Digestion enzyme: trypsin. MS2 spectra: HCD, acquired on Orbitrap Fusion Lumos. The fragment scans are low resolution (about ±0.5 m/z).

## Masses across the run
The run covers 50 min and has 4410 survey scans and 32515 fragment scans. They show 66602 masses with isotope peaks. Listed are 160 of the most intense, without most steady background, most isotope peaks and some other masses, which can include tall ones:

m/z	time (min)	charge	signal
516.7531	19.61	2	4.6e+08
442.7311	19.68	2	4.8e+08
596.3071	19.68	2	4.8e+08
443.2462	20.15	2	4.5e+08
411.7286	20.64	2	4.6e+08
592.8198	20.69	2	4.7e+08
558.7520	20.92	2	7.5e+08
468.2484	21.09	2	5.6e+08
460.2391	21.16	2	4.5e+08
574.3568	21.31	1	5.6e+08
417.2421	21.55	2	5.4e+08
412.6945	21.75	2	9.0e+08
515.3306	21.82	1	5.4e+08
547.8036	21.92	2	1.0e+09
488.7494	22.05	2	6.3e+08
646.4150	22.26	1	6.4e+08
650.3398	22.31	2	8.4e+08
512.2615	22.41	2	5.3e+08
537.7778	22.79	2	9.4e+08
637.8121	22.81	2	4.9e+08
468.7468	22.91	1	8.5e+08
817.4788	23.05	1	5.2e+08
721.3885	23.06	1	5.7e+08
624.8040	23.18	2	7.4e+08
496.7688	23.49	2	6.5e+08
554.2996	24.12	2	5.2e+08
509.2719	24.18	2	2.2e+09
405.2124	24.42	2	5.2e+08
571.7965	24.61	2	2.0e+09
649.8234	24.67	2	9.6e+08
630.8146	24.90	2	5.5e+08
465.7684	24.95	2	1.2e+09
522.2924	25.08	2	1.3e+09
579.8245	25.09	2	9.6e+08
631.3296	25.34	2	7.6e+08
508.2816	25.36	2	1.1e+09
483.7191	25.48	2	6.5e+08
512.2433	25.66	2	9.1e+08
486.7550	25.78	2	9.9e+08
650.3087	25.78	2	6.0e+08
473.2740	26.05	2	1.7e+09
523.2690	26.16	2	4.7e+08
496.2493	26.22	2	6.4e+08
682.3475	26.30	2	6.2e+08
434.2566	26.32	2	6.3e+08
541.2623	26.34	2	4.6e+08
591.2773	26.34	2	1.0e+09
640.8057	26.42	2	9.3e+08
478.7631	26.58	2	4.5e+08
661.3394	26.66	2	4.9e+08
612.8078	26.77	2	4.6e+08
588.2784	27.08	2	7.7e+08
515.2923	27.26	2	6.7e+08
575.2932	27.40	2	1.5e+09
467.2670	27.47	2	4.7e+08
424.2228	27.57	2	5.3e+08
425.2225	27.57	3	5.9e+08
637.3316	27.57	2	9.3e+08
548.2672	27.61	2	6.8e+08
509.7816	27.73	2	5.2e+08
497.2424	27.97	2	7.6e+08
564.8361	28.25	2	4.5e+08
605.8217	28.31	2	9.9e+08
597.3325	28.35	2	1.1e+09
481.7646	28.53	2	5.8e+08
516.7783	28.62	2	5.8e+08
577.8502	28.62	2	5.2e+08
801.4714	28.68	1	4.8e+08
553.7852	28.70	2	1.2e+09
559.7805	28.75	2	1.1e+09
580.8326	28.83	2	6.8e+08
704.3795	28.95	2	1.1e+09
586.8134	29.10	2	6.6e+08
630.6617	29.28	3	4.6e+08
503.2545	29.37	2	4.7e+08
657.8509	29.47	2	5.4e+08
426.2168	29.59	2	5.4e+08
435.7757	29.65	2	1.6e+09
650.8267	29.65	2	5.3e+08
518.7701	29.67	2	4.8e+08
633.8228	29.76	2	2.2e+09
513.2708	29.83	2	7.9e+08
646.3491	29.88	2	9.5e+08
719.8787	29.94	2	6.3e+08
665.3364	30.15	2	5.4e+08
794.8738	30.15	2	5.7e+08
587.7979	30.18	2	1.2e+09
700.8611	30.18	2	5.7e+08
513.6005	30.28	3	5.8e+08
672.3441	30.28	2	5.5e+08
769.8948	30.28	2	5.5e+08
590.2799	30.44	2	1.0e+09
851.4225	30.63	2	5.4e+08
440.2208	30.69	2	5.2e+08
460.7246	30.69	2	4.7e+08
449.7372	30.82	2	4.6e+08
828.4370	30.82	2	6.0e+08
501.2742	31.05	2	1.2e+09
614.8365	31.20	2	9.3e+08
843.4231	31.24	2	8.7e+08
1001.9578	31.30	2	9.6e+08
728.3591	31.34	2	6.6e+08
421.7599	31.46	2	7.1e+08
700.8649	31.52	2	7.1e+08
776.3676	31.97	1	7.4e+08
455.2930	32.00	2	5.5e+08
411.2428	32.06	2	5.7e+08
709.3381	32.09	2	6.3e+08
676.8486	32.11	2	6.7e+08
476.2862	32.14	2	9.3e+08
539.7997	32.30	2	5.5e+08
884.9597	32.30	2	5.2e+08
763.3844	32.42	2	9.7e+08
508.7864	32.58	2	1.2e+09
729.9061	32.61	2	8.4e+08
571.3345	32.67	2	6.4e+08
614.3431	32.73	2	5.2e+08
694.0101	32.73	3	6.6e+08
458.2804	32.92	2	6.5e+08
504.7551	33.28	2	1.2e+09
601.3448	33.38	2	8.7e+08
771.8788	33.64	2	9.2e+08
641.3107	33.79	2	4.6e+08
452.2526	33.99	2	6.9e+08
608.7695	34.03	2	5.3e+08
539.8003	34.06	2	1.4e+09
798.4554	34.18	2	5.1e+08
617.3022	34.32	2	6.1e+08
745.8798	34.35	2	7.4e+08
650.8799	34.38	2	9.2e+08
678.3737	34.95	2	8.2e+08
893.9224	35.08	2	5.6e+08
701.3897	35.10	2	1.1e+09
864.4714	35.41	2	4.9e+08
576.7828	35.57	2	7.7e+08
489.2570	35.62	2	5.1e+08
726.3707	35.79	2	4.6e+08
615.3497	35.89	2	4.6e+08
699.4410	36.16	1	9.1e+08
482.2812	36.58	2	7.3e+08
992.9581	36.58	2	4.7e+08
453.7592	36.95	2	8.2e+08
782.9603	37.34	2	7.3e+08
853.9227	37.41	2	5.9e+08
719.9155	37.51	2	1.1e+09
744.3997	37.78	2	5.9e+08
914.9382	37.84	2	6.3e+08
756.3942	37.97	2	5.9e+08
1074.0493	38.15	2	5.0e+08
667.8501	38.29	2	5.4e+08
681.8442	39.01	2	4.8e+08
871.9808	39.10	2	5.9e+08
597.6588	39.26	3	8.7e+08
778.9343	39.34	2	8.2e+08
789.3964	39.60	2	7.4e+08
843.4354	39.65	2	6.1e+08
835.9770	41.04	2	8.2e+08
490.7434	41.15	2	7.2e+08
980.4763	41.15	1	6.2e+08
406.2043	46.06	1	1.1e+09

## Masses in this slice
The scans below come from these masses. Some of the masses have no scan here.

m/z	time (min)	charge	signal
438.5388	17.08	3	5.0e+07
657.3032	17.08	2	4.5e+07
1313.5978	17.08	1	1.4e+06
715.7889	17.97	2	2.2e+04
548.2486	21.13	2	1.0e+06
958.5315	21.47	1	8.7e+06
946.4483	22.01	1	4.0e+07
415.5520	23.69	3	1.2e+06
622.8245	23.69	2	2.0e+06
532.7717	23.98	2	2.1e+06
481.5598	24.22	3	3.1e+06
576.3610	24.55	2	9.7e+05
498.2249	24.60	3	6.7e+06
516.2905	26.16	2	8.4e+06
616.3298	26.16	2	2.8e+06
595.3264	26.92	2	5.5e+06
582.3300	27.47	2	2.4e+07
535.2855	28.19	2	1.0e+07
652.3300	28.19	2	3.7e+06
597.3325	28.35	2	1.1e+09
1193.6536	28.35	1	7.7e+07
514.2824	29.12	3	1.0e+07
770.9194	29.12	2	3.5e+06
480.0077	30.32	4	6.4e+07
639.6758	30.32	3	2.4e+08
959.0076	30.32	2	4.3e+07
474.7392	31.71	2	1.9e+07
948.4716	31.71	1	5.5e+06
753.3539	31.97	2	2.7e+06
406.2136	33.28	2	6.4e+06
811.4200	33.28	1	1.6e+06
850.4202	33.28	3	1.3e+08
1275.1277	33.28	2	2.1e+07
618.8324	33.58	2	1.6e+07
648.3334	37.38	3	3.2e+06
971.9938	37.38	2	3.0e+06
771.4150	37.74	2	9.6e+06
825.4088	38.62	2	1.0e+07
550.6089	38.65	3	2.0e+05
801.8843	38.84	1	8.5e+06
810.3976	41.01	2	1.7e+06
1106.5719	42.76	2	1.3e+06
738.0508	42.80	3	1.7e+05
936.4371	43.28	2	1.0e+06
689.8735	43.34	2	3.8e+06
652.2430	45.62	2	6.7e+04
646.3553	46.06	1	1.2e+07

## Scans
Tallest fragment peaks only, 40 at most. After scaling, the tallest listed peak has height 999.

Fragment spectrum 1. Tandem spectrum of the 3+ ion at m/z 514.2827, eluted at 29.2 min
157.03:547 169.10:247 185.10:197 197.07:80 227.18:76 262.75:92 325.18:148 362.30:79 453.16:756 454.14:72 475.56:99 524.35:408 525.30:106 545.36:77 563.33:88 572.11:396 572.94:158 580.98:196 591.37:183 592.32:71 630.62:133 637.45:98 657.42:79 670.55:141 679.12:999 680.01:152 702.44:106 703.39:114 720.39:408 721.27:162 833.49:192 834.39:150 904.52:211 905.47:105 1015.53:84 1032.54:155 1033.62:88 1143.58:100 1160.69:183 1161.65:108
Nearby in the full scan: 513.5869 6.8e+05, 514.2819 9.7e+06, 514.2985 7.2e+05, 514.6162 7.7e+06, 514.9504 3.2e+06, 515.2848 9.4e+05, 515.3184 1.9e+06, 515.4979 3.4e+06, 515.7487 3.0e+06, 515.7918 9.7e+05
Match: ALPVQQAIENDSKK [99%]
Ions assigned: y3+ = 362.30; y5+ = 591.37; y6+ = 720.39; y7+ = 833.49; y8+ = 904.52; y9+ = 1032.54; y10+ = 1160.69; y10++ = 580.98; y11++ = 630.62; y12++ = 679.12; b2+ = 185.10; b6+ = 637.45; y6-H2O+ = 702.44; y6-NH3+ = 703.39; y9-NH3+ = 1015.53; y10-NH3+ = 1143.58; y8++ or y12+++ = 453.16; y5+ M+1 = 592.32; y6+ M+1 = 721.27; y8+ M+1 = 905.47; y9+ M+1 = 1033.62

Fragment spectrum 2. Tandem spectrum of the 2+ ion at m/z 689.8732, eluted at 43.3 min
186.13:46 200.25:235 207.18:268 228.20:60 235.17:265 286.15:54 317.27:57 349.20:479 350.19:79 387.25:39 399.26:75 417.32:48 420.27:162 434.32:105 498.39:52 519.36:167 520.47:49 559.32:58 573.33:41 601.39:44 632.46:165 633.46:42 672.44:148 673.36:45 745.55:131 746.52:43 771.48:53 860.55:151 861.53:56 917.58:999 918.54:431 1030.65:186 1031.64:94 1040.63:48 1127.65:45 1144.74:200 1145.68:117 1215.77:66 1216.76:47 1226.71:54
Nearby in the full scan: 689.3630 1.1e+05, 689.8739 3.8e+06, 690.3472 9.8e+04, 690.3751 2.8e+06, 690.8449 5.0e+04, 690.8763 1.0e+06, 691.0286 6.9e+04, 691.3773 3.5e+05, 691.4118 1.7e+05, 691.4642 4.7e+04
Match: YANIGDIIVCAVK [99%]
Ions assigned: y3+ = 317.27; y4+ = 420.27; y6+ = 632.46; y7+ = 745.55; y9+ = 917.58; y10+ = 1030.65; y11+ = 1144.74; b2+ = 235.17; b3+ = 349.20; y2-H2O+ = 228.20; y11-NH3+ = 1127.65; a2+ = 207.18; a4+ = 434.32; y5+ or b5+ = 519.36; y8+ or b8+ = 860.55; b3+ M+1 = 350.19; y6+ M+1 = 633.46; y7+ M+1 = 746.52; y9+ M+1 = 918.54; y10+ M+1 = 1031.64; y11+ M+1 = 1145.68

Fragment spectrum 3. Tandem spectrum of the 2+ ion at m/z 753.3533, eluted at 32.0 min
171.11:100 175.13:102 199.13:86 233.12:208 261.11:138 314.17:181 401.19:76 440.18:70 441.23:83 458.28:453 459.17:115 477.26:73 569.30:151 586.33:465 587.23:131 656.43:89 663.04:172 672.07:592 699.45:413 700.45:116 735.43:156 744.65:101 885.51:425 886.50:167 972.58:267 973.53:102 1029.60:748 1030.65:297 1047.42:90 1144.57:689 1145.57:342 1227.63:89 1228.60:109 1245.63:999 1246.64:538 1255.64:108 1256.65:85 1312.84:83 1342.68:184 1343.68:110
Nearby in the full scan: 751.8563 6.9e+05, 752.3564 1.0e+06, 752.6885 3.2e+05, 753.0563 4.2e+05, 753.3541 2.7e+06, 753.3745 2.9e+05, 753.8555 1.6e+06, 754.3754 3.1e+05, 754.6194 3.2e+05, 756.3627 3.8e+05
Match: YPTDGSWIQGPER [99%]
Ions assigned: y1+ = 175.13; y3+ = 401.19; y4+ = 458.28; y5+ = 586.33; y6+ = 699.45; y7+ = 885.51; y8+ = 972.58; y9+ = 1029.60; y10+ = 1144.57; y11+ = 1245.63; y12+ = 1342.68; y12++ = 672.07; b2+ = 261.11; b4+ = 477.26; y4-H2O+ = 440.18; y4-NH3+ = 441.23; y5-NH3+ = 569.30; y11-H2O+ = 1227.63; y11-NH3+ = 1228.60; y12-H2O++ = 663.04; a2+ = 233.12; prec-H2O++ = 744.65; y5+ M+1 = 587.23; y6+ M+1 = 700.45; y7+ M+1 = 886.50; y8+ M+1 = 973.53; y9+ M+1 = 1030.65; y10+ M+1 = 1145.57; y11+ M+1 = 1246.64; y12+ M+1 = 1343.68

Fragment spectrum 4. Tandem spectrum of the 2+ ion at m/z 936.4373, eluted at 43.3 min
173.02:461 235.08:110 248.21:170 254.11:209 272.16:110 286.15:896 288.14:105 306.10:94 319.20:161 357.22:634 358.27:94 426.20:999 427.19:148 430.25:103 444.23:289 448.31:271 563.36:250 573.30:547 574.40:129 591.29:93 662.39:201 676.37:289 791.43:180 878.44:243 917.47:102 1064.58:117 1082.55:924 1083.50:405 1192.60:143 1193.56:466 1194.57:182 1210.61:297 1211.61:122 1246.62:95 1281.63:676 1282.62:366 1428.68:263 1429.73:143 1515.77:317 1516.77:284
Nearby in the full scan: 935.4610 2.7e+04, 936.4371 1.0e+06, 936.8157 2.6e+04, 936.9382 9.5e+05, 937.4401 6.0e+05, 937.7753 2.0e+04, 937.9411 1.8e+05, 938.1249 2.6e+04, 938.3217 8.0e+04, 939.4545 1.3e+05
Match: (+43.01)-ELASFAQFGSDLDEATK [90%]
Ions assigned: y2+ = 248.21; y3+ = 319.20; y4+ = 448.31; y6+ = 676.37; y7+ = 791.43; y8+ = 878.44; y10+ = 1082.55; y11+ = 1210.61; y12+ = 1281.63; y13+ = 1428.68; y14+ = 1515.77; b1+ = 173.02; b2+ = 286.15; b3+ = 357.22; b4+ = 444.23; b5+ = 591.29; b6+ = 662.39; y4-H2O+ = 430.25; y9-H2O+ = 917.47; y11-H2O+ = 1192.60; y11-NH3+ = 1193.56; b4-H2O+ = 426.20; b5-H2O+ = 573.30; y5+ or a5+ = 563.36; b10-NH3+ or y10-H2O+ = 1064.58; b3+ M+1 = 358.27; b4-H2O+ M+1 = 427.19; b5-H2O+ M+1 = 574.40; y10+ M+1 = 1083.50; y11-NH3+ M+1 = 1194.57; y11+ M+1 = 1211.61; y12+ M+1 = 1282.62; y13+ M+1 = 1429.73; y14+ M+1 = 1516.77

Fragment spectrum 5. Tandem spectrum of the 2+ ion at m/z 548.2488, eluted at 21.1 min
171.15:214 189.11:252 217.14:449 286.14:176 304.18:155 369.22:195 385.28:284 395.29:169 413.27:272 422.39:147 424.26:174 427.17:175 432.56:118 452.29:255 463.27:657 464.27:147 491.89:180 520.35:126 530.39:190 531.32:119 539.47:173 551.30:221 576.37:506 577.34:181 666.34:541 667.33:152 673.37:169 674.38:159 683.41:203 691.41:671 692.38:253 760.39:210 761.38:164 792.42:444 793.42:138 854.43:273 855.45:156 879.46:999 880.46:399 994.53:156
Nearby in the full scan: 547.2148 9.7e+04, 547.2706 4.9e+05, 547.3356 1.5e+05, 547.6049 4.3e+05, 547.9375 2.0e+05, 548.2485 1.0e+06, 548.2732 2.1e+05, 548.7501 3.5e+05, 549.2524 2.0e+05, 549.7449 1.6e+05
Match: TDSTDISNSR [99%]
Ions assigned: y4+ = 463.27; y5+ = 576.37; y6+ = 691.41; y7+ = 792.42; y8+ = 879.46; y9+ = 994.53; b2+ = 217.14; b3+ = 304.18; b5+ = 520.35; y6-H2O+ = 673.37; b3-H2O+ = 286.14; a2+ = 189.11; prec-H2O++ = 539.47; y4+ M+1 = 464.27; y5+ M+1 = 577.34; y6+ M+1 = 692.38; y7+ M+1 = 793.42; y8+ M+1 = 880.46

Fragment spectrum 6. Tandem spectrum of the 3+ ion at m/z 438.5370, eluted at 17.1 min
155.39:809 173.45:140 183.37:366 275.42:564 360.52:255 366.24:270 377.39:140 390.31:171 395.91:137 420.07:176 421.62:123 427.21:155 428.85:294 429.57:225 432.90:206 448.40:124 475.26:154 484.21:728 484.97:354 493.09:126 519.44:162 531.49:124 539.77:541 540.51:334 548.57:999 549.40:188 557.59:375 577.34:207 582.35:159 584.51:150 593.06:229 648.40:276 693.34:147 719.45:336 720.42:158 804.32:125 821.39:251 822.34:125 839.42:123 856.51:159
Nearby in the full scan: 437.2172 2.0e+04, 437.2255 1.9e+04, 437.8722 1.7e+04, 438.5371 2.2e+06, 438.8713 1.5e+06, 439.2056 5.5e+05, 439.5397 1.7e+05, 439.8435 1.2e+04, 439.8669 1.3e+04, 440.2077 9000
Match: EAEQHAEEDKK [99%]
Ions assigned: y2+ = 275.42; y3+ = 390.31; y4+ = 519.44; y5+ = 648.40; y6+ = 719.45; y6++ = 360.52; y7+ = 856.51; y7++ = 428.85; y8++ = 493.09; y9++ = 557.59; y10++ = 593.06; y10+++ = 395.91; b10++ = 584.51; b5-H2O+ = 577.34; prec-H2O+++ = 432.90; y6+ M+1 = 720.42

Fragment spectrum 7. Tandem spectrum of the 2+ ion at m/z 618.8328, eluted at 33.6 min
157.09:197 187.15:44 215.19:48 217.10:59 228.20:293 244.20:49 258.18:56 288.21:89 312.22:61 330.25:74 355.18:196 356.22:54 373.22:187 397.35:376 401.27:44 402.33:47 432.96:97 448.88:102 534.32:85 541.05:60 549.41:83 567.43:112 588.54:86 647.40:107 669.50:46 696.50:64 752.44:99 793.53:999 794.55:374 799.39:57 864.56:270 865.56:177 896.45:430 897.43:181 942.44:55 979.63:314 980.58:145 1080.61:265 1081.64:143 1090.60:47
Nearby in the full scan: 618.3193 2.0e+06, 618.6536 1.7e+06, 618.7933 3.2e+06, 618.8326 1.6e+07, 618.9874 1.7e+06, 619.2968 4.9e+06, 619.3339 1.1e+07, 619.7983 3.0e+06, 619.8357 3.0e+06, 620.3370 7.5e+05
Match: (+43.01)-LTDAPEGLHIK [80%]
Ions assigned: y3+ = 397.35; y5+ = 567.43; y6+ = 696.50; y7+ = 793.53; y8+ = 864.56; y8++ = 432.96; y9+ = 979.63; y10+ = 1080.61; y10++ = 541.05; b1+ = 157.09; b2+ = 258.18; b3+ = 373.22; b10+ = 1090.60; y5-H2O+ = 549.41; b3-H2O+ = 355.18; y7+ M+1 = 794.55; y8+ M+1 = 865.56; y9+ M+1 = 980.58; y10+ M+1 = 1081.64

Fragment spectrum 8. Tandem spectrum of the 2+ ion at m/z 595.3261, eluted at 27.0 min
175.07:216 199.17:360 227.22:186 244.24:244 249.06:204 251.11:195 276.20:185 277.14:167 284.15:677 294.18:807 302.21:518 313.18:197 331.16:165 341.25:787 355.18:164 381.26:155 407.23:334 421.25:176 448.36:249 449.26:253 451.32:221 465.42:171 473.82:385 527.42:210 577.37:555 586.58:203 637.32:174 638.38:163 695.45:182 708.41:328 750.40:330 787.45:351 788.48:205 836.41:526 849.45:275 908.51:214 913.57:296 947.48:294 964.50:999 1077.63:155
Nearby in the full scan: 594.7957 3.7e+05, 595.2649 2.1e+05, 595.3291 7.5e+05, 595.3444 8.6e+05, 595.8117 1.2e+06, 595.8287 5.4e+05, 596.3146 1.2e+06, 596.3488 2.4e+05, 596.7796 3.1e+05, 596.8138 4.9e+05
Match: no confident match

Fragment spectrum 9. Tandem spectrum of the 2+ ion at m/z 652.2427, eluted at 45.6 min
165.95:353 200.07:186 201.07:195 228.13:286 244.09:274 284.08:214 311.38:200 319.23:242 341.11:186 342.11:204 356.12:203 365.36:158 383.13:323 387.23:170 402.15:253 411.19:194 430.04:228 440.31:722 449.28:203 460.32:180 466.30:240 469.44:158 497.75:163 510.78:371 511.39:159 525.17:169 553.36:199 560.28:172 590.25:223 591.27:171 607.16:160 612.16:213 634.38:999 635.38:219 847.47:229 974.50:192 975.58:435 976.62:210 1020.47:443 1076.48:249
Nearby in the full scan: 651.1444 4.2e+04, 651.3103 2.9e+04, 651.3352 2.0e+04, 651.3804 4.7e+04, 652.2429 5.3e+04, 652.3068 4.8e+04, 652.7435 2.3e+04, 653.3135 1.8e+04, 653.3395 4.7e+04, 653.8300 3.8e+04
Match: GPEASDDYGMDF [25%]
Ions assigned: y1+ = 165.95; y9+ = 1020.47; b3+ = 284.08

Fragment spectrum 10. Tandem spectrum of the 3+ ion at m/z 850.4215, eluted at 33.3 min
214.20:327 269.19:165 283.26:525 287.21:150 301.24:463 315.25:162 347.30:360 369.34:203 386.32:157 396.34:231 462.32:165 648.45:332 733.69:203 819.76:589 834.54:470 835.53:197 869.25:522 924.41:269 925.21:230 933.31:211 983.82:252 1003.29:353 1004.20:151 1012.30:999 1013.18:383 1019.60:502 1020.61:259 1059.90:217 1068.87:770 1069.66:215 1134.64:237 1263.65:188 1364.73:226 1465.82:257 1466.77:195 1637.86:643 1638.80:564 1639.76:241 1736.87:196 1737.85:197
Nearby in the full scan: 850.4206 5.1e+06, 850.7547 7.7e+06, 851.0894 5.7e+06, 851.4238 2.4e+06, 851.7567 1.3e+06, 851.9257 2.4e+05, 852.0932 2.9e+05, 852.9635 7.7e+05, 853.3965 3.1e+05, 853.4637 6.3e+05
Match: VNSILGTQVGDTTEDGKWSVDATR [99%]
Ions assigned: y3+ = 347.30; y4+ = 462.32; y6+ = 648.45; y7+ = 834.54; y9+ = 1019.60; y10+ = 1134.64; y11+ = 1263.65; y12+ = 1364.73; y13+ = 1465.82; y13++ = 733.69; y15+ = 1637.86; y15++ = 819.76; y16+ = 1736.87; y16++ = 869.25; y17++ = 933.31; y18++ = 983.82; y19++ = 1012.30; y20++ = 1068.87; b2+ = 214.20; b3+ = 301.24; y19-H2O++ = 1003.29; b3-H2O+ = 283.26; b4-H2O+ = 396.34; a4+ = 386.32; y7+ M+1 = 835.53; y9+ M+1 = 1020.61; y13+ M+1 = 1466.77; y15+ M+1 = 1638.80; y16+ M+1 = 1737.85

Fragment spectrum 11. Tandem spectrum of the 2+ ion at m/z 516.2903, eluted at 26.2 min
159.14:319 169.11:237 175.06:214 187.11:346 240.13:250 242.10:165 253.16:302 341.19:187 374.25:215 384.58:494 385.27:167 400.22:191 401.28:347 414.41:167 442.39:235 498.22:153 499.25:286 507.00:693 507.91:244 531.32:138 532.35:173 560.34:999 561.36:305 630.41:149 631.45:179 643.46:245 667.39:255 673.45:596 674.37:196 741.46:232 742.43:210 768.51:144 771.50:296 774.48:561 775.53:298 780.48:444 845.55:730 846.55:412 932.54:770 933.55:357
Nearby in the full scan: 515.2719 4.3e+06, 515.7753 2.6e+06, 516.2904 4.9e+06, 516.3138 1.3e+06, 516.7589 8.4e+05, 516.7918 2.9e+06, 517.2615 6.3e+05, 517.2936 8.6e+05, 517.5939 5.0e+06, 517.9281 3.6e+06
Match: VSATIGEGAVK [99%]
Ions assigned: y4+ = 374.25; y6+ = 560.34; y7+ = 673.45; y8+ = 774.48; y9+ = 845.55; y10+ = 932.54; b2+ = 187.11; y9-H2O++ = 414.41; b2-H2O+ = 169.11; b3-H2O+ = 240.13; b4-H2O+ = 341.19; b9-H2O+ = 768.51; a2+ = 159.14; a7+ = 630.41; prec-H2O++ = 507.00; y6+ M+1 = 561.36; y7+ M+1 = 674.37; y8+ M+1 = 775.53; y9+ M+1 = 846.55; y10+ M+1 = 933.55

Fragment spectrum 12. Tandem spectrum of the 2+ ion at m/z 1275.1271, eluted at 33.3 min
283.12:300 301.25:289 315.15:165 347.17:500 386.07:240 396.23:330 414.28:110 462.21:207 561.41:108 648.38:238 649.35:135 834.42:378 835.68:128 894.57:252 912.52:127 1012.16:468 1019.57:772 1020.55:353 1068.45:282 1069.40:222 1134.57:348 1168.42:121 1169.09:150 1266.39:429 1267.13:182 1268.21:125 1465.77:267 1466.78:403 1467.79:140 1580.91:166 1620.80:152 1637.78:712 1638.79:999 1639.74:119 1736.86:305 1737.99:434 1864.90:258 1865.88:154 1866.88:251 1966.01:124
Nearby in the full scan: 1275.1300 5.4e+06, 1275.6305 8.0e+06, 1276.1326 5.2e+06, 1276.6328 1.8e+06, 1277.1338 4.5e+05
Same neutral mass as scan 10, in a different charge state and at about the same time. Recurring here: scan 10's y7+, y9+, y10+, y13+, y15+, y16+, y19++ and y20++.
Match: VNSILGTQVGDTTEDGKWSVDATR [99%]
Ions assigned: y3+ = 347.17; y4+ = 462.21; y5+ = 561.41; y6+ = 648.38; y7+ = 834.42; y9+ = 1019.57; y10+ = 1134.57; y13+ = 1465.77; y14+ = 1580.91; y15+ = 1637.78; y16+ = 1736.86; y17+ = 1864.90; y18+ = 1966.01; y19++ = 1012.16; y20++ = 1068.45; b3+ = 301.25; b4+ = 414.28; b9+ = 912.52; y15-NH3+ = 1620.80; b3-H2O+ = 283.12; b4-H2O+ = 396.23; b9-H2O+ = 894.57; prec-H2O++ = 1266.39; y9+ M+1 = 1020.55; y17+ M+1 = 1865.88

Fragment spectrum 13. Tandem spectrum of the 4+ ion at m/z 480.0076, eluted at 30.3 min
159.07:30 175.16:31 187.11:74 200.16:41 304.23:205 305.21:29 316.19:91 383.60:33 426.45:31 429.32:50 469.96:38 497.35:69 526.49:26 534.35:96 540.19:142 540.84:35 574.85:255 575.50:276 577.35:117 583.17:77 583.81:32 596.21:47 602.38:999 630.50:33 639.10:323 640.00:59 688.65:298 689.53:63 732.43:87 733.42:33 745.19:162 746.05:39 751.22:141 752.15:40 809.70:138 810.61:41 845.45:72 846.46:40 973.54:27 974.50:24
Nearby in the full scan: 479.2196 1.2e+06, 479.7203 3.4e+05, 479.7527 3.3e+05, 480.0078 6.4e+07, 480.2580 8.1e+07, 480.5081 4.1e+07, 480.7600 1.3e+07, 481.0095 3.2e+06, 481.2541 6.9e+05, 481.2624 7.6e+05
Match: LGEELVKPIYAERDER [99%]
Ions assigned: y1+ = 175.16; y2+ = 304.23; y4+ = 575.50; y7++ = 469.96; y8++ = 526.49; y9++ = 574.85; y10++ = 639.10; y11++ = 688.65; y12++ = 745.19; y13++ = 809.70; y13+++ = 540.19; y15+++ = 602.38; b4+ = 429.32

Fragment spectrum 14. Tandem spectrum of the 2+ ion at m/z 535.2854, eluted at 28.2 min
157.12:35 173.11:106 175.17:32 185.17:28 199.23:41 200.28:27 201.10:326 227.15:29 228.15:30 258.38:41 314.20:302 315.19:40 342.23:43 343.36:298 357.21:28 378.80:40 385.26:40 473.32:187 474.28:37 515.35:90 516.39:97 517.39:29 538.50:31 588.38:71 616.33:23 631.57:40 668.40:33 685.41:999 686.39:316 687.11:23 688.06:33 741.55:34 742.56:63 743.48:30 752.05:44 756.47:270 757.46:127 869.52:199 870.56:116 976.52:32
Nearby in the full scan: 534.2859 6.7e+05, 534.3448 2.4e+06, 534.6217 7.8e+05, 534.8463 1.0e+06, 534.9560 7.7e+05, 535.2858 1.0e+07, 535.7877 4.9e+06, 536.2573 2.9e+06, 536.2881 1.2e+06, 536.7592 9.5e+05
Match: AELAPDANLR [99%]
Ions assigned: y1+ = 175.17; y4+ = 473.32; y5+ = 588.38; y6+ = 685.41; y6++ = 343.36; y7+ = 756.47; y7++ = 378.80; y8+ = 869.52; b2+ = 201.10; b3+ = 314.20; y1-H2O+ = 157.12; a2+ = 173.11; a4+ = 357.21; y4+ M+1 = 474.28; y6+ M+1 = 686.39; y7+ M+1 = 757.46; y8+ M+1 = 870.56

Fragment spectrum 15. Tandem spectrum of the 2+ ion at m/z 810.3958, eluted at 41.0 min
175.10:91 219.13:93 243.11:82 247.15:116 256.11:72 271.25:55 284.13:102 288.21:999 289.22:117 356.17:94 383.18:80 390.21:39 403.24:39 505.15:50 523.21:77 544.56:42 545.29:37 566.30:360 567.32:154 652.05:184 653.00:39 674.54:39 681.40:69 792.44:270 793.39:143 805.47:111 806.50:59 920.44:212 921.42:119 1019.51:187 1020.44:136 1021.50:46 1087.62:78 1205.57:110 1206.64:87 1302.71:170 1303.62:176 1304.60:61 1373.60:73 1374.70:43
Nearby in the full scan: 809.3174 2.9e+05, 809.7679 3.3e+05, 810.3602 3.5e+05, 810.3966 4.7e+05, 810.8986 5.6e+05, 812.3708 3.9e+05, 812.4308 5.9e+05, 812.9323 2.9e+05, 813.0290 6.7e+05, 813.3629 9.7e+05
Match: VFAPWVDMEEQLR [99%]
Ions assigned: y1+ = 175.10; y2+ = 288.21; y4+ = 545.29; y5+ = 674.54; y6+ = 805.47; y6++ = 403.24; y7+ = 920.44; y8+ = 1019.51; y9+ = 1205.57; y10+ = 1302.71; y10++ = 652.05; y11+ = 1373.60; b2+ = 247.15; y2-NH3+ = 271.25; a2+ = 219.13; y6+ M+1 = 806.50; y7+ M+1 = 921.42; y8+ M+1 = 1020.44; y9+ M+1 = 1206.64; y11+ M+1 = 1374.70

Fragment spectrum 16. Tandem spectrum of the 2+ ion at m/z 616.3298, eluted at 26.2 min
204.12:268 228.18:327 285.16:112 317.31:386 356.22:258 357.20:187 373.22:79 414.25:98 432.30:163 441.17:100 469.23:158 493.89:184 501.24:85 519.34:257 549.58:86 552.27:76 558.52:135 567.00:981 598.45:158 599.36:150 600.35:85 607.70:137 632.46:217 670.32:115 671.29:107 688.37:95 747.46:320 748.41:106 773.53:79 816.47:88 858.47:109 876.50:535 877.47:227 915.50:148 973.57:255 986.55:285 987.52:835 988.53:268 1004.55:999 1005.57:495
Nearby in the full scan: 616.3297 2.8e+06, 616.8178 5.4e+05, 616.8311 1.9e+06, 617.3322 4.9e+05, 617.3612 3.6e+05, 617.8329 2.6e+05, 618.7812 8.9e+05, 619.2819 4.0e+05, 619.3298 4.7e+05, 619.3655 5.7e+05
Match: VKQEDLSDLGK [99%]
Ions assigned: y2+ = 204.12; y3+ = 317.31; y4+ = 432.30; y5+ = 519.34; y6+ = 632.46; y7+ = 747.46; y8+ = 876.50; y9+ = 1004.55; y10++ = 567.00; b2+ = 228.18; b3+ = 356.22; b8+ = 915.50; y4-H2O+ = 414.25; y8-H2O+ = 858.47; y9-H2O+ = 986.55; y9-NH3+ = 987.52; prec-H2O++ = 607.70; y7+ M+1 = 748.41; y8+ M+1 = 877.47; y9-NH3+ M+1 = 988.53; y9+ M+1 = 1005.57

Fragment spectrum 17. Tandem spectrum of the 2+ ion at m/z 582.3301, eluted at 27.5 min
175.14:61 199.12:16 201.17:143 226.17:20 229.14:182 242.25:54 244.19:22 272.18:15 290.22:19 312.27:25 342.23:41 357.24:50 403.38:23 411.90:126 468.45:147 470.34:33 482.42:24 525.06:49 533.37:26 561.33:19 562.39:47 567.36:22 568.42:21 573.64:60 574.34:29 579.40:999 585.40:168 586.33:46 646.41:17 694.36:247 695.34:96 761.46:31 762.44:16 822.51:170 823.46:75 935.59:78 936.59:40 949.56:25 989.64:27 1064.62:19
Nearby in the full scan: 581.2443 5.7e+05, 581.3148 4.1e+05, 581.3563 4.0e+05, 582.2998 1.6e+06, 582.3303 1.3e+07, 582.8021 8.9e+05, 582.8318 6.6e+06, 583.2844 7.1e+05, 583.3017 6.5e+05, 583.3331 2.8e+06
Match: DLLKDPGLHR [99%]
Ions assigned: y1+ = 175.14; y2+ = 312.27; y4+ = 482.42; y5+ = 579.40; y6+ = 694.36; y7+ = 822.51; y7++ = 411.90; y8+ = 935.59; y8++ = 468.45; y9++ = 525.06; b2+ = 229.14; b3+ = 342.23; b4+ = 470.34; b5+ = 585.40; b9+ = 989.64; y5-H2O+ = 561.33; y5-NH3+ = 562.39; b5-H2O+ = 567.36; a2+ = 201.17; b5+ M+1 = 586.33; y6+ M+1 = 695.34; y7+ M+1 = 823.46; y8+ M+1 = 936.59

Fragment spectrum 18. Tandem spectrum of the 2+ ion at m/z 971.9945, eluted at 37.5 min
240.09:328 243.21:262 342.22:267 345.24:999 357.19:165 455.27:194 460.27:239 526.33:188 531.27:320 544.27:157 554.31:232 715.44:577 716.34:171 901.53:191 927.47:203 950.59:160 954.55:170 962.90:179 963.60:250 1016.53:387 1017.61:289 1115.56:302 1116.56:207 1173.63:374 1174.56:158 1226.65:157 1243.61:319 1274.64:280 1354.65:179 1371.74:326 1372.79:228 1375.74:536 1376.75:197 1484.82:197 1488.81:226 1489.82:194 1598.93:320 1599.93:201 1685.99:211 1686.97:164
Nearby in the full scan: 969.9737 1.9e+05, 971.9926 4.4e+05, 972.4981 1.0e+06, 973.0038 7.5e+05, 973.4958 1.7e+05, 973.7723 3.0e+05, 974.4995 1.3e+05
Match: EKSNIQQVWDAIADPTK [99%]
Ions assigned: y4+ = 460.27; y5+ = 531.27; y7+ = 715.44; y9+ = 1016.53; y10+ = 1115.56; y11+ = 1243.61; y12+ = 1371.74; y13+ = 1484.82; y14+ = 1598.93; y15+ = 1685.99; b8+ = 927.47; y11-NH3+ = 1226.65; y12-NH3+ = 1354.65; b2-H2O+ = 240.09; b5-H2O+ = 554.31; a5+ = 544.27; y3+ or b3+ = 345.24; prec-H2O++ = 962.90; y7+ M+1 = 716.34; y9+ M+1 = 1017.61; y10+ M+1 = 1116.56; y12+ M+1 = 1372.79; y14+ M+1 = 1599.93; y15+ M+1 = 1686.97

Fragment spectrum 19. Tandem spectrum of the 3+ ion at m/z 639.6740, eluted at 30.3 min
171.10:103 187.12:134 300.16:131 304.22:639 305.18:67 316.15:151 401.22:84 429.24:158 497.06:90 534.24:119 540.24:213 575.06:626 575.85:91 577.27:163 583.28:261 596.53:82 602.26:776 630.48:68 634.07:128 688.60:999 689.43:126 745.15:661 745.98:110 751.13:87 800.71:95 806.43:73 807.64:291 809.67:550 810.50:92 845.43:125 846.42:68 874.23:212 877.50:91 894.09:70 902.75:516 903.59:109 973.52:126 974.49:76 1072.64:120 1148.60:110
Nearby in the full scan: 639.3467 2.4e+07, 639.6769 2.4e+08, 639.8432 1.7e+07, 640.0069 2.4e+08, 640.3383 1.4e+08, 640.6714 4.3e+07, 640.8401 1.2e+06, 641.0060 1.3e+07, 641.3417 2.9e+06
Same neutral mass as scan 13, at another charge and at about the same time. The peaks in common include that scan's b4+, y2+, y9++, y11++, y12++, y13++, y13+++ and y15+++.
Match: LGEELVKPIYAERDER [99%]
Ions assigned: y2+ = 304.22; y9+ = 1148.60; y9++ = 575.06; y11++ = 688.60; y12++ = 745.15; y12+++ = 497.06; y13++ = 809.67; y13+++ = 540.24; y14++ = 874.23; y14+++ = 583.28; y15++ = 902.75; y15+++ = 602.26; b2+ = 171.10; b3+ = 300.16; b4+ = 429.24; b14++ = 807.64; y3-H2O+ or a4+ = 401.22; prec-H2O+++ = 634.07

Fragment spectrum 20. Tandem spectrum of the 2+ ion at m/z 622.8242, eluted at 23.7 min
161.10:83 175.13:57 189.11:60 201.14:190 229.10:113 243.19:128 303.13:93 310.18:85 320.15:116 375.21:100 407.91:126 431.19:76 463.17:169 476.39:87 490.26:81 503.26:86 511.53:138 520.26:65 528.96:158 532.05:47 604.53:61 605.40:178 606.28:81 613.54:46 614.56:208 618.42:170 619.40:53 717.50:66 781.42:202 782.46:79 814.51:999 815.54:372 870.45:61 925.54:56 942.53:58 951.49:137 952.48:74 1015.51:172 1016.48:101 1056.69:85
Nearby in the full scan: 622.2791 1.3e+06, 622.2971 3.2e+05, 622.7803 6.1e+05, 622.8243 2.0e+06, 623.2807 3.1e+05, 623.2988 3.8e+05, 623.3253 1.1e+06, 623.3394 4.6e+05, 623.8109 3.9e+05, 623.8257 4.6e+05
Match: GMNQPVKDVTR [99%]
Ions assigned: y1+ = 175.13; y3+ = 375.21; y4+ = 490.26; y5+ = 618.42; y5++ = 310.18; y6+ = 717.50; y7+ = 814.51; y7++ = 407.91; y8+ = 942.53; y9+ = 1056.69; y9++ = 528.96; b2+ = 189.11; b3+ = 303.13; b4+ = 431.19; b8+ = 870.45; y8-NH3+ = 925.54; b9-H2O+ = 951.49; a2+ = 161.10; y5+ M+1 = 619.40; y7+ M+1 = 815.54

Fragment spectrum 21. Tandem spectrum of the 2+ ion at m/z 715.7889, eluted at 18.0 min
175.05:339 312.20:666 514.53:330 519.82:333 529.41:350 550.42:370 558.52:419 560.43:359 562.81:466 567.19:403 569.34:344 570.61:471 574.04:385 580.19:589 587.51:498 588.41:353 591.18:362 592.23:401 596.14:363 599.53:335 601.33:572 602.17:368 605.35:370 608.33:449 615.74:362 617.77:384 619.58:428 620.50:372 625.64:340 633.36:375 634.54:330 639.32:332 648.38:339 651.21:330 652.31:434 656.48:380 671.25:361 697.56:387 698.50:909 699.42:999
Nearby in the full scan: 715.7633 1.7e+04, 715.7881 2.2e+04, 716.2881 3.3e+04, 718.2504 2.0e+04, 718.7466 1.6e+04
Match: unidentified

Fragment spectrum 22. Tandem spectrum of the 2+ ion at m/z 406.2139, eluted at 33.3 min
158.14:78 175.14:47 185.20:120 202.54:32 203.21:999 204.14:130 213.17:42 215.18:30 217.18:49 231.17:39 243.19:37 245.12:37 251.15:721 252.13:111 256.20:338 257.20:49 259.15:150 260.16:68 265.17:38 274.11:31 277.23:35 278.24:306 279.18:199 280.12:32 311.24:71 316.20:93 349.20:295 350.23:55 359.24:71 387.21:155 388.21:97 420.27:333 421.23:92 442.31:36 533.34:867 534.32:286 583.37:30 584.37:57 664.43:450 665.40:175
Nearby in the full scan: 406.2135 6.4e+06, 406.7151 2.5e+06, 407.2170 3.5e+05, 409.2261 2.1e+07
Match: FMLAAMK [99%]
Ions assigned: y2+ = 278.24; y3+ = 349.20; y4+ = 420.27; y5+ = 533.34; y6+ = 664.43; b2+ = 279.18; b6+ = 665.40; a2+ = 251.15; y3+ M+1 = 350.23; y4+ M+1 = 421.23

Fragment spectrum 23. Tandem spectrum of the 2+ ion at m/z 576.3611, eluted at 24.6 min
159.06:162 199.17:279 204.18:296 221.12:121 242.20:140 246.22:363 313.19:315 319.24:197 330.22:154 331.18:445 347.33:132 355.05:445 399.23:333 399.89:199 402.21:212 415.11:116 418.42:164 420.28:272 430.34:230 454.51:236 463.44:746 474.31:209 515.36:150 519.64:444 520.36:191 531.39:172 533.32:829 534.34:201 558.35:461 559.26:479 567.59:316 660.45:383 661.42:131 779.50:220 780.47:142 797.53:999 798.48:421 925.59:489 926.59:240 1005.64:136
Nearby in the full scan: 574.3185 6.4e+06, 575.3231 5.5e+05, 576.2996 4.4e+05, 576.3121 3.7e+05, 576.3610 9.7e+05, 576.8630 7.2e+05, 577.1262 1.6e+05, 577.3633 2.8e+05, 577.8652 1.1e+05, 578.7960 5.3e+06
Match: LLKHELATVK [99%]
Ions assigned: y2+ = 246.22; y3+ = 347.33; y4+ = 418.42; y5+ = 531.39; y6+ = 660.45; y6++ = 331.18; y7+ = 797.53; y7++ = 399.23; y8+ = 925.59; y8++ = 463.44; b9+ = 1005.64; y3-NH3+ = 330.22; y7-H2O+ = 779.50; b4-H2O+ = 474.31; a2+ = 199.17; prec-H2O++ = 567.59; y6+ M+1 = 661.42; y7+ M+1 = 798.48; y8+ M+1 = 926.59

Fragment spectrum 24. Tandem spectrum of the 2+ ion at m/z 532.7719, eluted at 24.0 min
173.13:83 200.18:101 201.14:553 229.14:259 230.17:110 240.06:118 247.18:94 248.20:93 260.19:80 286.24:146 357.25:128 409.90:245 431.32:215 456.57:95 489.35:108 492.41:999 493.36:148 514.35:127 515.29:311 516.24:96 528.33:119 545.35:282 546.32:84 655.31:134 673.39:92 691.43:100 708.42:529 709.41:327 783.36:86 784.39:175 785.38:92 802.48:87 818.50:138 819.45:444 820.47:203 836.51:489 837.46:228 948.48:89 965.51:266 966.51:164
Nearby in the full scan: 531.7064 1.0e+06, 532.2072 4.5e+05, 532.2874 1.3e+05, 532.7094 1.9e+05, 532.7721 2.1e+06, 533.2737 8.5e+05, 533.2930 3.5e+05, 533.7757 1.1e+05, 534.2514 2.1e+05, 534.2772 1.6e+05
Match: VEQYNGNLK [99%]
Ions assigned: y2+ = 260.19; y4+ = 431.32; y5+ = 545.35; y6+ = 708.42; y7+ = 836.51; y8+ = 965.51; b2+ = 229.14; b3+ = 357.25; y5-NH3+ = 528.33; y7-H2O+ = 818.50; y7-NH3+ = 819.45; y8-NH3+ = 948.48; b6-H2O+ = 673.39; a2+ = 201.14; b6+ or y6-NH3+ = 691.43; y5+ M+1 = 546.32; y7-NH3+ M+1 = 820.47; y7+ M+1 = 837.46; y8+ M+1 = 966.51

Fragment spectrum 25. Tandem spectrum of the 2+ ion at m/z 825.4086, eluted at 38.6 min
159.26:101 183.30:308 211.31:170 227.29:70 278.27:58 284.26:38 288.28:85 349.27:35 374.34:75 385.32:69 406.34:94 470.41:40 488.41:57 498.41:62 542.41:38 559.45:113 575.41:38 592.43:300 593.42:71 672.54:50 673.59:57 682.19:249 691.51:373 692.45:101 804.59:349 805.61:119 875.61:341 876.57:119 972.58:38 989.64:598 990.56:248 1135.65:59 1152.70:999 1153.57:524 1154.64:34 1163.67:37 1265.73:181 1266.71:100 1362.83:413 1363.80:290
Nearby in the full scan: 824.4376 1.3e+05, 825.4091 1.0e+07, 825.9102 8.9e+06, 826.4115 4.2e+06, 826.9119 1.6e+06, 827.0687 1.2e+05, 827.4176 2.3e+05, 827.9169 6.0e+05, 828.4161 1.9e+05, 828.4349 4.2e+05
Match: TGEPIYNAIVWQCR [99%]
Ions assigned: y2+ = 278.27; y3+ = 406.34; y4+ = 592.43; y5+ = 691.51; y6+ = 804.59; y7+ = 875.61; y8+ = 989.64; y9+ = 1152.70; y10+ = 1265.73; y11+ = 1362.83; y11++ = 682.19; b3+ = 288.28; b4+ = 385.32; b5+ = 498.41; y4-NH3+ = 575.41; y8-NH3+ = 972.58; y9-NH3+ = 1135.65; a5+ = 470.41; y4+ M+1 = 593.42; y5+ M+1 = 692.45; y6+ M+1 = 805.61; y7+ M+1 = 876.57; y8+ M+1 = 990.56; y9+ M+1 = 1153.57; y10+ M+1 = 1266.71; y11+ M+1 = 1363.80

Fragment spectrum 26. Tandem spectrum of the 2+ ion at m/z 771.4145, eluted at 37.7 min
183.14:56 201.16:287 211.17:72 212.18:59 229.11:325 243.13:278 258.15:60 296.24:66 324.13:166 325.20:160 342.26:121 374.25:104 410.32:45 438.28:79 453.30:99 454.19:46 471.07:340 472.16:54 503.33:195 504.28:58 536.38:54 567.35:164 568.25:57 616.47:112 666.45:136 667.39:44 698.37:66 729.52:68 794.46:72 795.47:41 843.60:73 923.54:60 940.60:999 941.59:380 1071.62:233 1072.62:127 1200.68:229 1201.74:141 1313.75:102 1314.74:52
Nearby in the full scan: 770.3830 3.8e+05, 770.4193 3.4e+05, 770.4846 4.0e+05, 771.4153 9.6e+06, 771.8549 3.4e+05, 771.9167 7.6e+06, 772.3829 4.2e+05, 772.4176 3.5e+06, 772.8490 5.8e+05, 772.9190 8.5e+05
Match: EVIEMPNLIEVQK [99%]
Ions assigned: y3+ = 374.25; y4+ = 503.33; y5+ = 616.47; y6+ = 729.52; y7+ = 843.60; y8+ = 940.60; y8++ = 471.07; y9+ = 1071.62; y9++ = 536.38; y10+ = 1200.68; y11+ = 1313.75; b2+ = 229.11; b3+ = 342.26; y2-NH3+ = 258.15; y8-NH3+ = 923.54; b2-H2O+ = 211.17; b3-H2O+ = 324.13; b4-H2O+ = 453.30; a2+ = 201.16; y4+ M+1 = 504.28; y8+ M+1 = 941.59; y9+ M+1 = 1072.62; y10+ M+1 = 1201.74; y11+ M+1 = 1314.74

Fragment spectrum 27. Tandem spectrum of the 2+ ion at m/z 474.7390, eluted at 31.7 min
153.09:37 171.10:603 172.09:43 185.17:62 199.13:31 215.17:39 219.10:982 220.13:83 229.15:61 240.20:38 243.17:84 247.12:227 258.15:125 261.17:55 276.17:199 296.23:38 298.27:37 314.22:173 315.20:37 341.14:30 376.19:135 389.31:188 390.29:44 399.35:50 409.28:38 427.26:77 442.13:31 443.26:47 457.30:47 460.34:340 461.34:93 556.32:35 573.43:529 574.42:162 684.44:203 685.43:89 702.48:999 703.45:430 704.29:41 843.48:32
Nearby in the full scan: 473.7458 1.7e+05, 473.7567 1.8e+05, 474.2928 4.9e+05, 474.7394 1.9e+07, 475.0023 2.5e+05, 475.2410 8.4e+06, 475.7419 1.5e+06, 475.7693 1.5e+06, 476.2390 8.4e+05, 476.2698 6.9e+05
Match: DMELALEK [99%]
Ions assigned: y2+ = 276.17; y3+ = 389.31; y4+ = 460.34; y5+ = 573.43; y6+ = 702.48; b2+ = 247.12; b3+ = 376.19; y2-H2O+ = 258.15; y4-NH3+ = 443.26; y5-NH3+ = 556.32; y6-H2O+ = 684.44; b2-H2O+ = 229.15; a2+ = 219.10; y3+ M+1 = 390.29; y4+ M+1 = 461.34; y5+ M+1 = 574.42; y6+ M+1 = 703.45

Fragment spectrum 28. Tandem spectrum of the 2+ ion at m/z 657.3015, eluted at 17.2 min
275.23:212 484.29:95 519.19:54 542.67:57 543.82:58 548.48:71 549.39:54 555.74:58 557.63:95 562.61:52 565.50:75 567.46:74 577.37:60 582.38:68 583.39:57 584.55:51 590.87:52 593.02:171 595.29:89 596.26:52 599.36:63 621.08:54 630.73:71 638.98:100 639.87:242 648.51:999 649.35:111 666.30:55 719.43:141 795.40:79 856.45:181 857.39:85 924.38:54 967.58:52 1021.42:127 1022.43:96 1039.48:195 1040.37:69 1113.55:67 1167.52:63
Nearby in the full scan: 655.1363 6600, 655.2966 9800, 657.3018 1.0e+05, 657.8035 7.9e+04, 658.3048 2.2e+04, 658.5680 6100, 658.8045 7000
The same neutral mass as scan 6, in a different charge state and at about the same time. Recurring here: scan 6's y2+, y4+, y6+, y7+, y9++ and y10++.
Match: EAEQHAEEDKK [99%]
Ions assigned: y2+ = 275.23; y4+ = 519.19; y6+ = 719.43; y7+ = 856.45; y9+ = 1113.55; y9++ = 557.63; y10++ = 593.02; b5+ = 595.29; b6+ = 666.30; b7+ = 795.40; b8+ = 924.38; b9+ = 1039.48; y8-NH3+ = 967.58; b5-H2O+ = 577.37; b9-H2O+ = 1021.42; prec-H2O++ = 648.51; y7+ M+1 = 857.39; b9+ M+1 = 1040.37

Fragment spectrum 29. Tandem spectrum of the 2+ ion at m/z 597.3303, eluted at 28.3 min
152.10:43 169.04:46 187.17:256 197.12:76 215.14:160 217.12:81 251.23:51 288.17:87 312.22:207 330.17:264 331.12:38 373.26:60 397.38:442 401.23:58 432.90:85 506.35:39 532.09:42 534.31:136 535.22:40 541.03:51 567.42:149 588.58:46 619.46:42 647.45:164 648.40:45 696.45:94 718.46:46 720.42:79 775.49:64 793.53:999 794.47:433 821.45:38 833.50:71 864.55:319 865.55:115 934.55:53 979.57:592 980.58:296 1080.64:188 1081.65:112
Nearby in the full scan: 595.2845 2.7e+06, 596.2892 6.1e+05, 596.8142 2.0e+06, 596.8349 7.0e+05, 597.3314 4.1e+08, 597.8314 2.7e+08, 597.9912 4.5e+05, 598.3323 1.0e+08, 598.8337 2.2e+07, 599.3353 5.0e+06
Match: LTDAPEGLHIK [99%]
Ions assigned: y5+ = 567.42; y6+ = 696.45; y7+ = 793.53; y8+ = 864.55; y8++ = 432.90; y9+ = 979.57; y10+ = 1080.64; y10++ = 541.03; b2+ = 215.14; b3+ = 330.17; b4+ = 401.23; b9+ = 934.55; y7-H2O+ = 775.49; b2-H2O+ = 197.12; b3-H2O+ = 312.22; a2+ = 187.17; a4+ = 373.26; y3+ or y7++ = 397.38; prec-H2O++ = 588.58; y7+ M+1 = 794.47; y8+ M+1 = 865.55; y9+ M+1 = 980.58; y10+ M+1 = 1081.65

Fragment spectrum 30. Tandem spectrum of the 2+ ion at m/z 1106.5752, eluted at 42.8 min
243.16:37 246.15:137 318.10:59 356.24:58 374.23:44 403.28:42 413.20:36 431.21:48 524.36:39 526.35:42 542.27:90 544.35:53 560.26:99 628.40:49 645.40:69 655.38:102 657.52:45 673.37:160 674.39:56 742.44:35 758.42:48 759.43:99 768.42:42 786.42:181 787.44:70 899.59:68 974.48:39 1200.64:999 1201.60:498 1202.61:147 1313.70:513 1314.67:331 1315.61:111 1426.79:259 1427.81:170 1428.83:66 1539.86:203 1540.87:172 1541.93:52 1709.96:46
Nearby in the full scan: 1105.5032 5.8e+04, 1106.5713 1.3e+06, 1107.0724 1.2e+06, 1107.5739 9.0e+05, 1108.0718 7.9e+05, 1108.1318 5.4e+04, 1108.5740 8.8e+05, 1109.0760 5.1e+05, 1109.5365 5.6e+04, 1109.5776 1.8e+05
Match: EIMEGILILPENTPLGMDAR [99%]
Ions assigned: y2+ = 246.15; y7+ = 759.43; y9+ = 974.48; y11+ = 1200.64; y12+ = 1313.70; y12++ = 657.52; y13+ = 1426.79; y14+ = 1539.86; y16+ = 1709.96; b2+ = 243.16; b3+ = 374.23; b5+ = 560.26; b6+ = 673.37; b7+ = 786.42; b8+ = 899.59; y7-NH3+ = 742.44; b3-H2O+ = 356.24; b5-H2O+ = 542.27; b6-H2O+ = 655.38; b7-H2O+ = 768.42; a7+ = 758.42; b6+ M+1 = 674.39; b7+ M+1 = 787.44; y11+ M+1 = 1201.60; y12+ M+1 = 1314.67; y13+ M+1 = 1427.81; y14+ M+1 = 1540.87

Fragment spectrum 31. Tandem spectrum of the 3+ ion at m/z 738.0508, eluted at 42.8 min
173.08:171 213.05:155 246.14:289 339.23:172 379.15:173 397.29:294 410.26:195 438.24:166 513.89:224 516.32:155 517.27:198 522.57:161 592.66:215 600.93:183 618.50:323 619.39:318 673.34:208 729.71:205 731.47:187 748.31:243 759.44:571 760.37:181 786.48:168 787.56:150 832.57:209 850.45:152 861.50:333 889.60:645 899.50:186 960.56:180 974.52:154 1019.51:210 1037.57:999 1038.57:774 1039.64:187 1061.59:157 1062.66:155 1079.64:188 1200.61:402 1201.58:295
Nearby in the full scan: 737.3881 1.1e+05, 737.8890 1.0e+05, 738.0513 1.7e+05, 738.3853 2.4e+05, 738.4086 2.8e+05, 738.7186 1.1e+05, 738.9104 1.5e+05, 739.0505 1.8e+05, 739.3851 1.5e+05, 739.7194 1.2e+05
Same neutral mass as scan 30, at another charge and at about the same time. Recurring here: that scan's b6+, b7+, b8+, y2+, y7+, y9+ and y11+.
Match: EIMEGILILPENTPLGMDAR [90%]
Ions assigned: y2+ = 246.14; y7+ = 759.44; y9+ = 974.52; y11+ = 1200.61; y11++ = 600.93; b6+ = 673.34; b7+ = 786.48; b8+ = 899.50; b15++ = 832.57; b19++ = 1019.51; y7+ M+1 = 760.37; y11+ M+1 = 1201.58

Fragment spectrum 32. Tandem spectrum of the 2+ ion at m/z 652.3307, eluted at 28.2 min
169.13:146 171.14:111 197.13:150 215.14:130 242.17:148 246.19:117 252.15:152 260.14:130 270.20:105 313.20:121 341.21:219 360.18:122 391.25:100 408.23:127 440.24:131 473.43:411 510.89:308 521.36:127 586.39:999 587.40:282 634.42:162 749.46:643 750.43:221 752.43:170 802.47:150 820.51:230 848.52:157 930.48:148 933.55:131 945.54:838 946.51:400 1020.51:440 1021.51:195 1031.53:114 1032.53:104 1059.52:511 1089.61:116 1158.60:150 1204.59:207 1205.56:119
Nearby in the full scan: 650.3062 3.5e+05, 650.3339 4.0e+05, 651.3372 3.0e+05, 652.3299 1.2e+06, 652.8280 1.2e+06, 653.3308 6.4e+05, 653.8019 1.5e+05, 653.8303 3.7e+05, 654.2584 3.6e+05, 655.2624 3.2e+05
Match: VN(+0.98)GSPVYPGDAVK [99%]
Ions assigned: y2+ = 246.19; y6+ = 586.39; y7+ = 749.46; y8+ = 848.52; y9+ = 945.54; y9++ = 473.43; y11+ = 1089.61; y12+ = 1204.59; b2+ = 215.14; b2-H2O+ = 197.13; b4-H2O+ = 341.21; y6+ M+1 = 587.40; y7+ M+1 = 750.43; y9+ M+1 = 946.51; y12+ M+1 = 1205.56

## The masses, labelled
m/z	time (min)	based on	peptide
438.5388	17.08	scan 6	EAEQHAEEDKK
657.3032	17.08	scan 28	EAEQHAEEDKK
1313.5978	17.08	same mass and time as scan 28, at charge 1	EAEQHAEEDKK
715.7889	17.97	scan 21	unassigned
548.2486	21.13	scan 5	TDSTDISNSR
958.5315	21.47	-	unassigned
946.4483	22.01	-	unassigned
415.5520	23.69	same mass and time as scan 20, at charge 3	GMNQPVKDVTR
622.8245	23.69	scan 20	GMNQPVKDVTR
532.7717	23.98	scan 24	VEQYNGNLK
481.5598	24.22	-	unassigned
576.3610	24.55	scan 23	LLKHELATVK
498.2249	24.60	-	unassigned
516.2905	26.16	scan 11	VSATIGEGAVK
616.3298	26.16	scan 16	VKQEDLSDLGK
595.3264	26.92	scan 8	unassigned
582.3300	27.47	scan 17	DLLKDPGLHR
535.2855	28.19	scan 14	AELAPDANLR
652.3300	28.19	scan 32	VN(+0.98)GSPVYPGDAVK
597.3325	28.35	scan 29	LTDAPEGLHIK
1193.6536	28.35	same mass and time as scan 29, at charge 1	LTDAPEGLHIK
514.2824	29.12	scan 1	ALPVQQAIENDSKK
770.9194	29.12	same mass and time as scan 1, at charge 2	ALPVQQAIENDSKK
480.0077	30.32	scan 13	LGEELVKPIYAERDER
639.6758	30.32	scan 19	LGEELVKPIYAERDER
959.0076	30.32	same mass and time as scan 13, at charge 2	LGEELVKPIYAERDER
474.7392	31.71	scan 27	DMELALEK
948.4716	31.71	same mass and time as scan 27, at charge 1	DMELALEK
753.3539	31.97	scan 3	YPTDGSWIQGPER
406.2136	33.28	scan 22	FMLAAMK
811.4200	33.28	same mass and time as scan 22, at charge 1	FMLAAMK
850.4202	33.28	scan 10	VNSILGTQVGDTTEDGKWSVDATR
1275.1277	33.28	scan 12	VNSILGTQVGDTTEDGKWSVDATR
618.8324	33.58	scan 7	(+43.01)-LTDAPEGLHIK (uncertain)
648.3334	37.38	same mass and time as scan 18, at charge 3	EKSNIQQVWDAIADPTK
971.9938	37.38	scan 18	EKSNIQQVWDAIADPTK
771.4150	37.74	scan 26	EVIEMPNLIEVQK
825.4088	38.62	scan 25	TGEPIYNAIVWQCR
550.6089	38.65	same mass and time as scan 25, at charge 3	TGEPIYNAIVWQCR
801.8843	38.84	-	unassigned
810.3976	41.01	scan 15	VFAPWVDMEEQLR
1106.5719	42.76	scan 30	EIMEGILILPENTPLGMDAR
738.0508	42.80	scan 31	EIMEGILILPENTPLGMDAR
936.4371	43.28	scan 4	(+43.01)-ELASFAQFGSDLDEATK
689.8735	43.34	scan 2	YANIGDIIVCAVK
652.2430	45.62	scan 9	GPEASDDYGMDF (only a guess)
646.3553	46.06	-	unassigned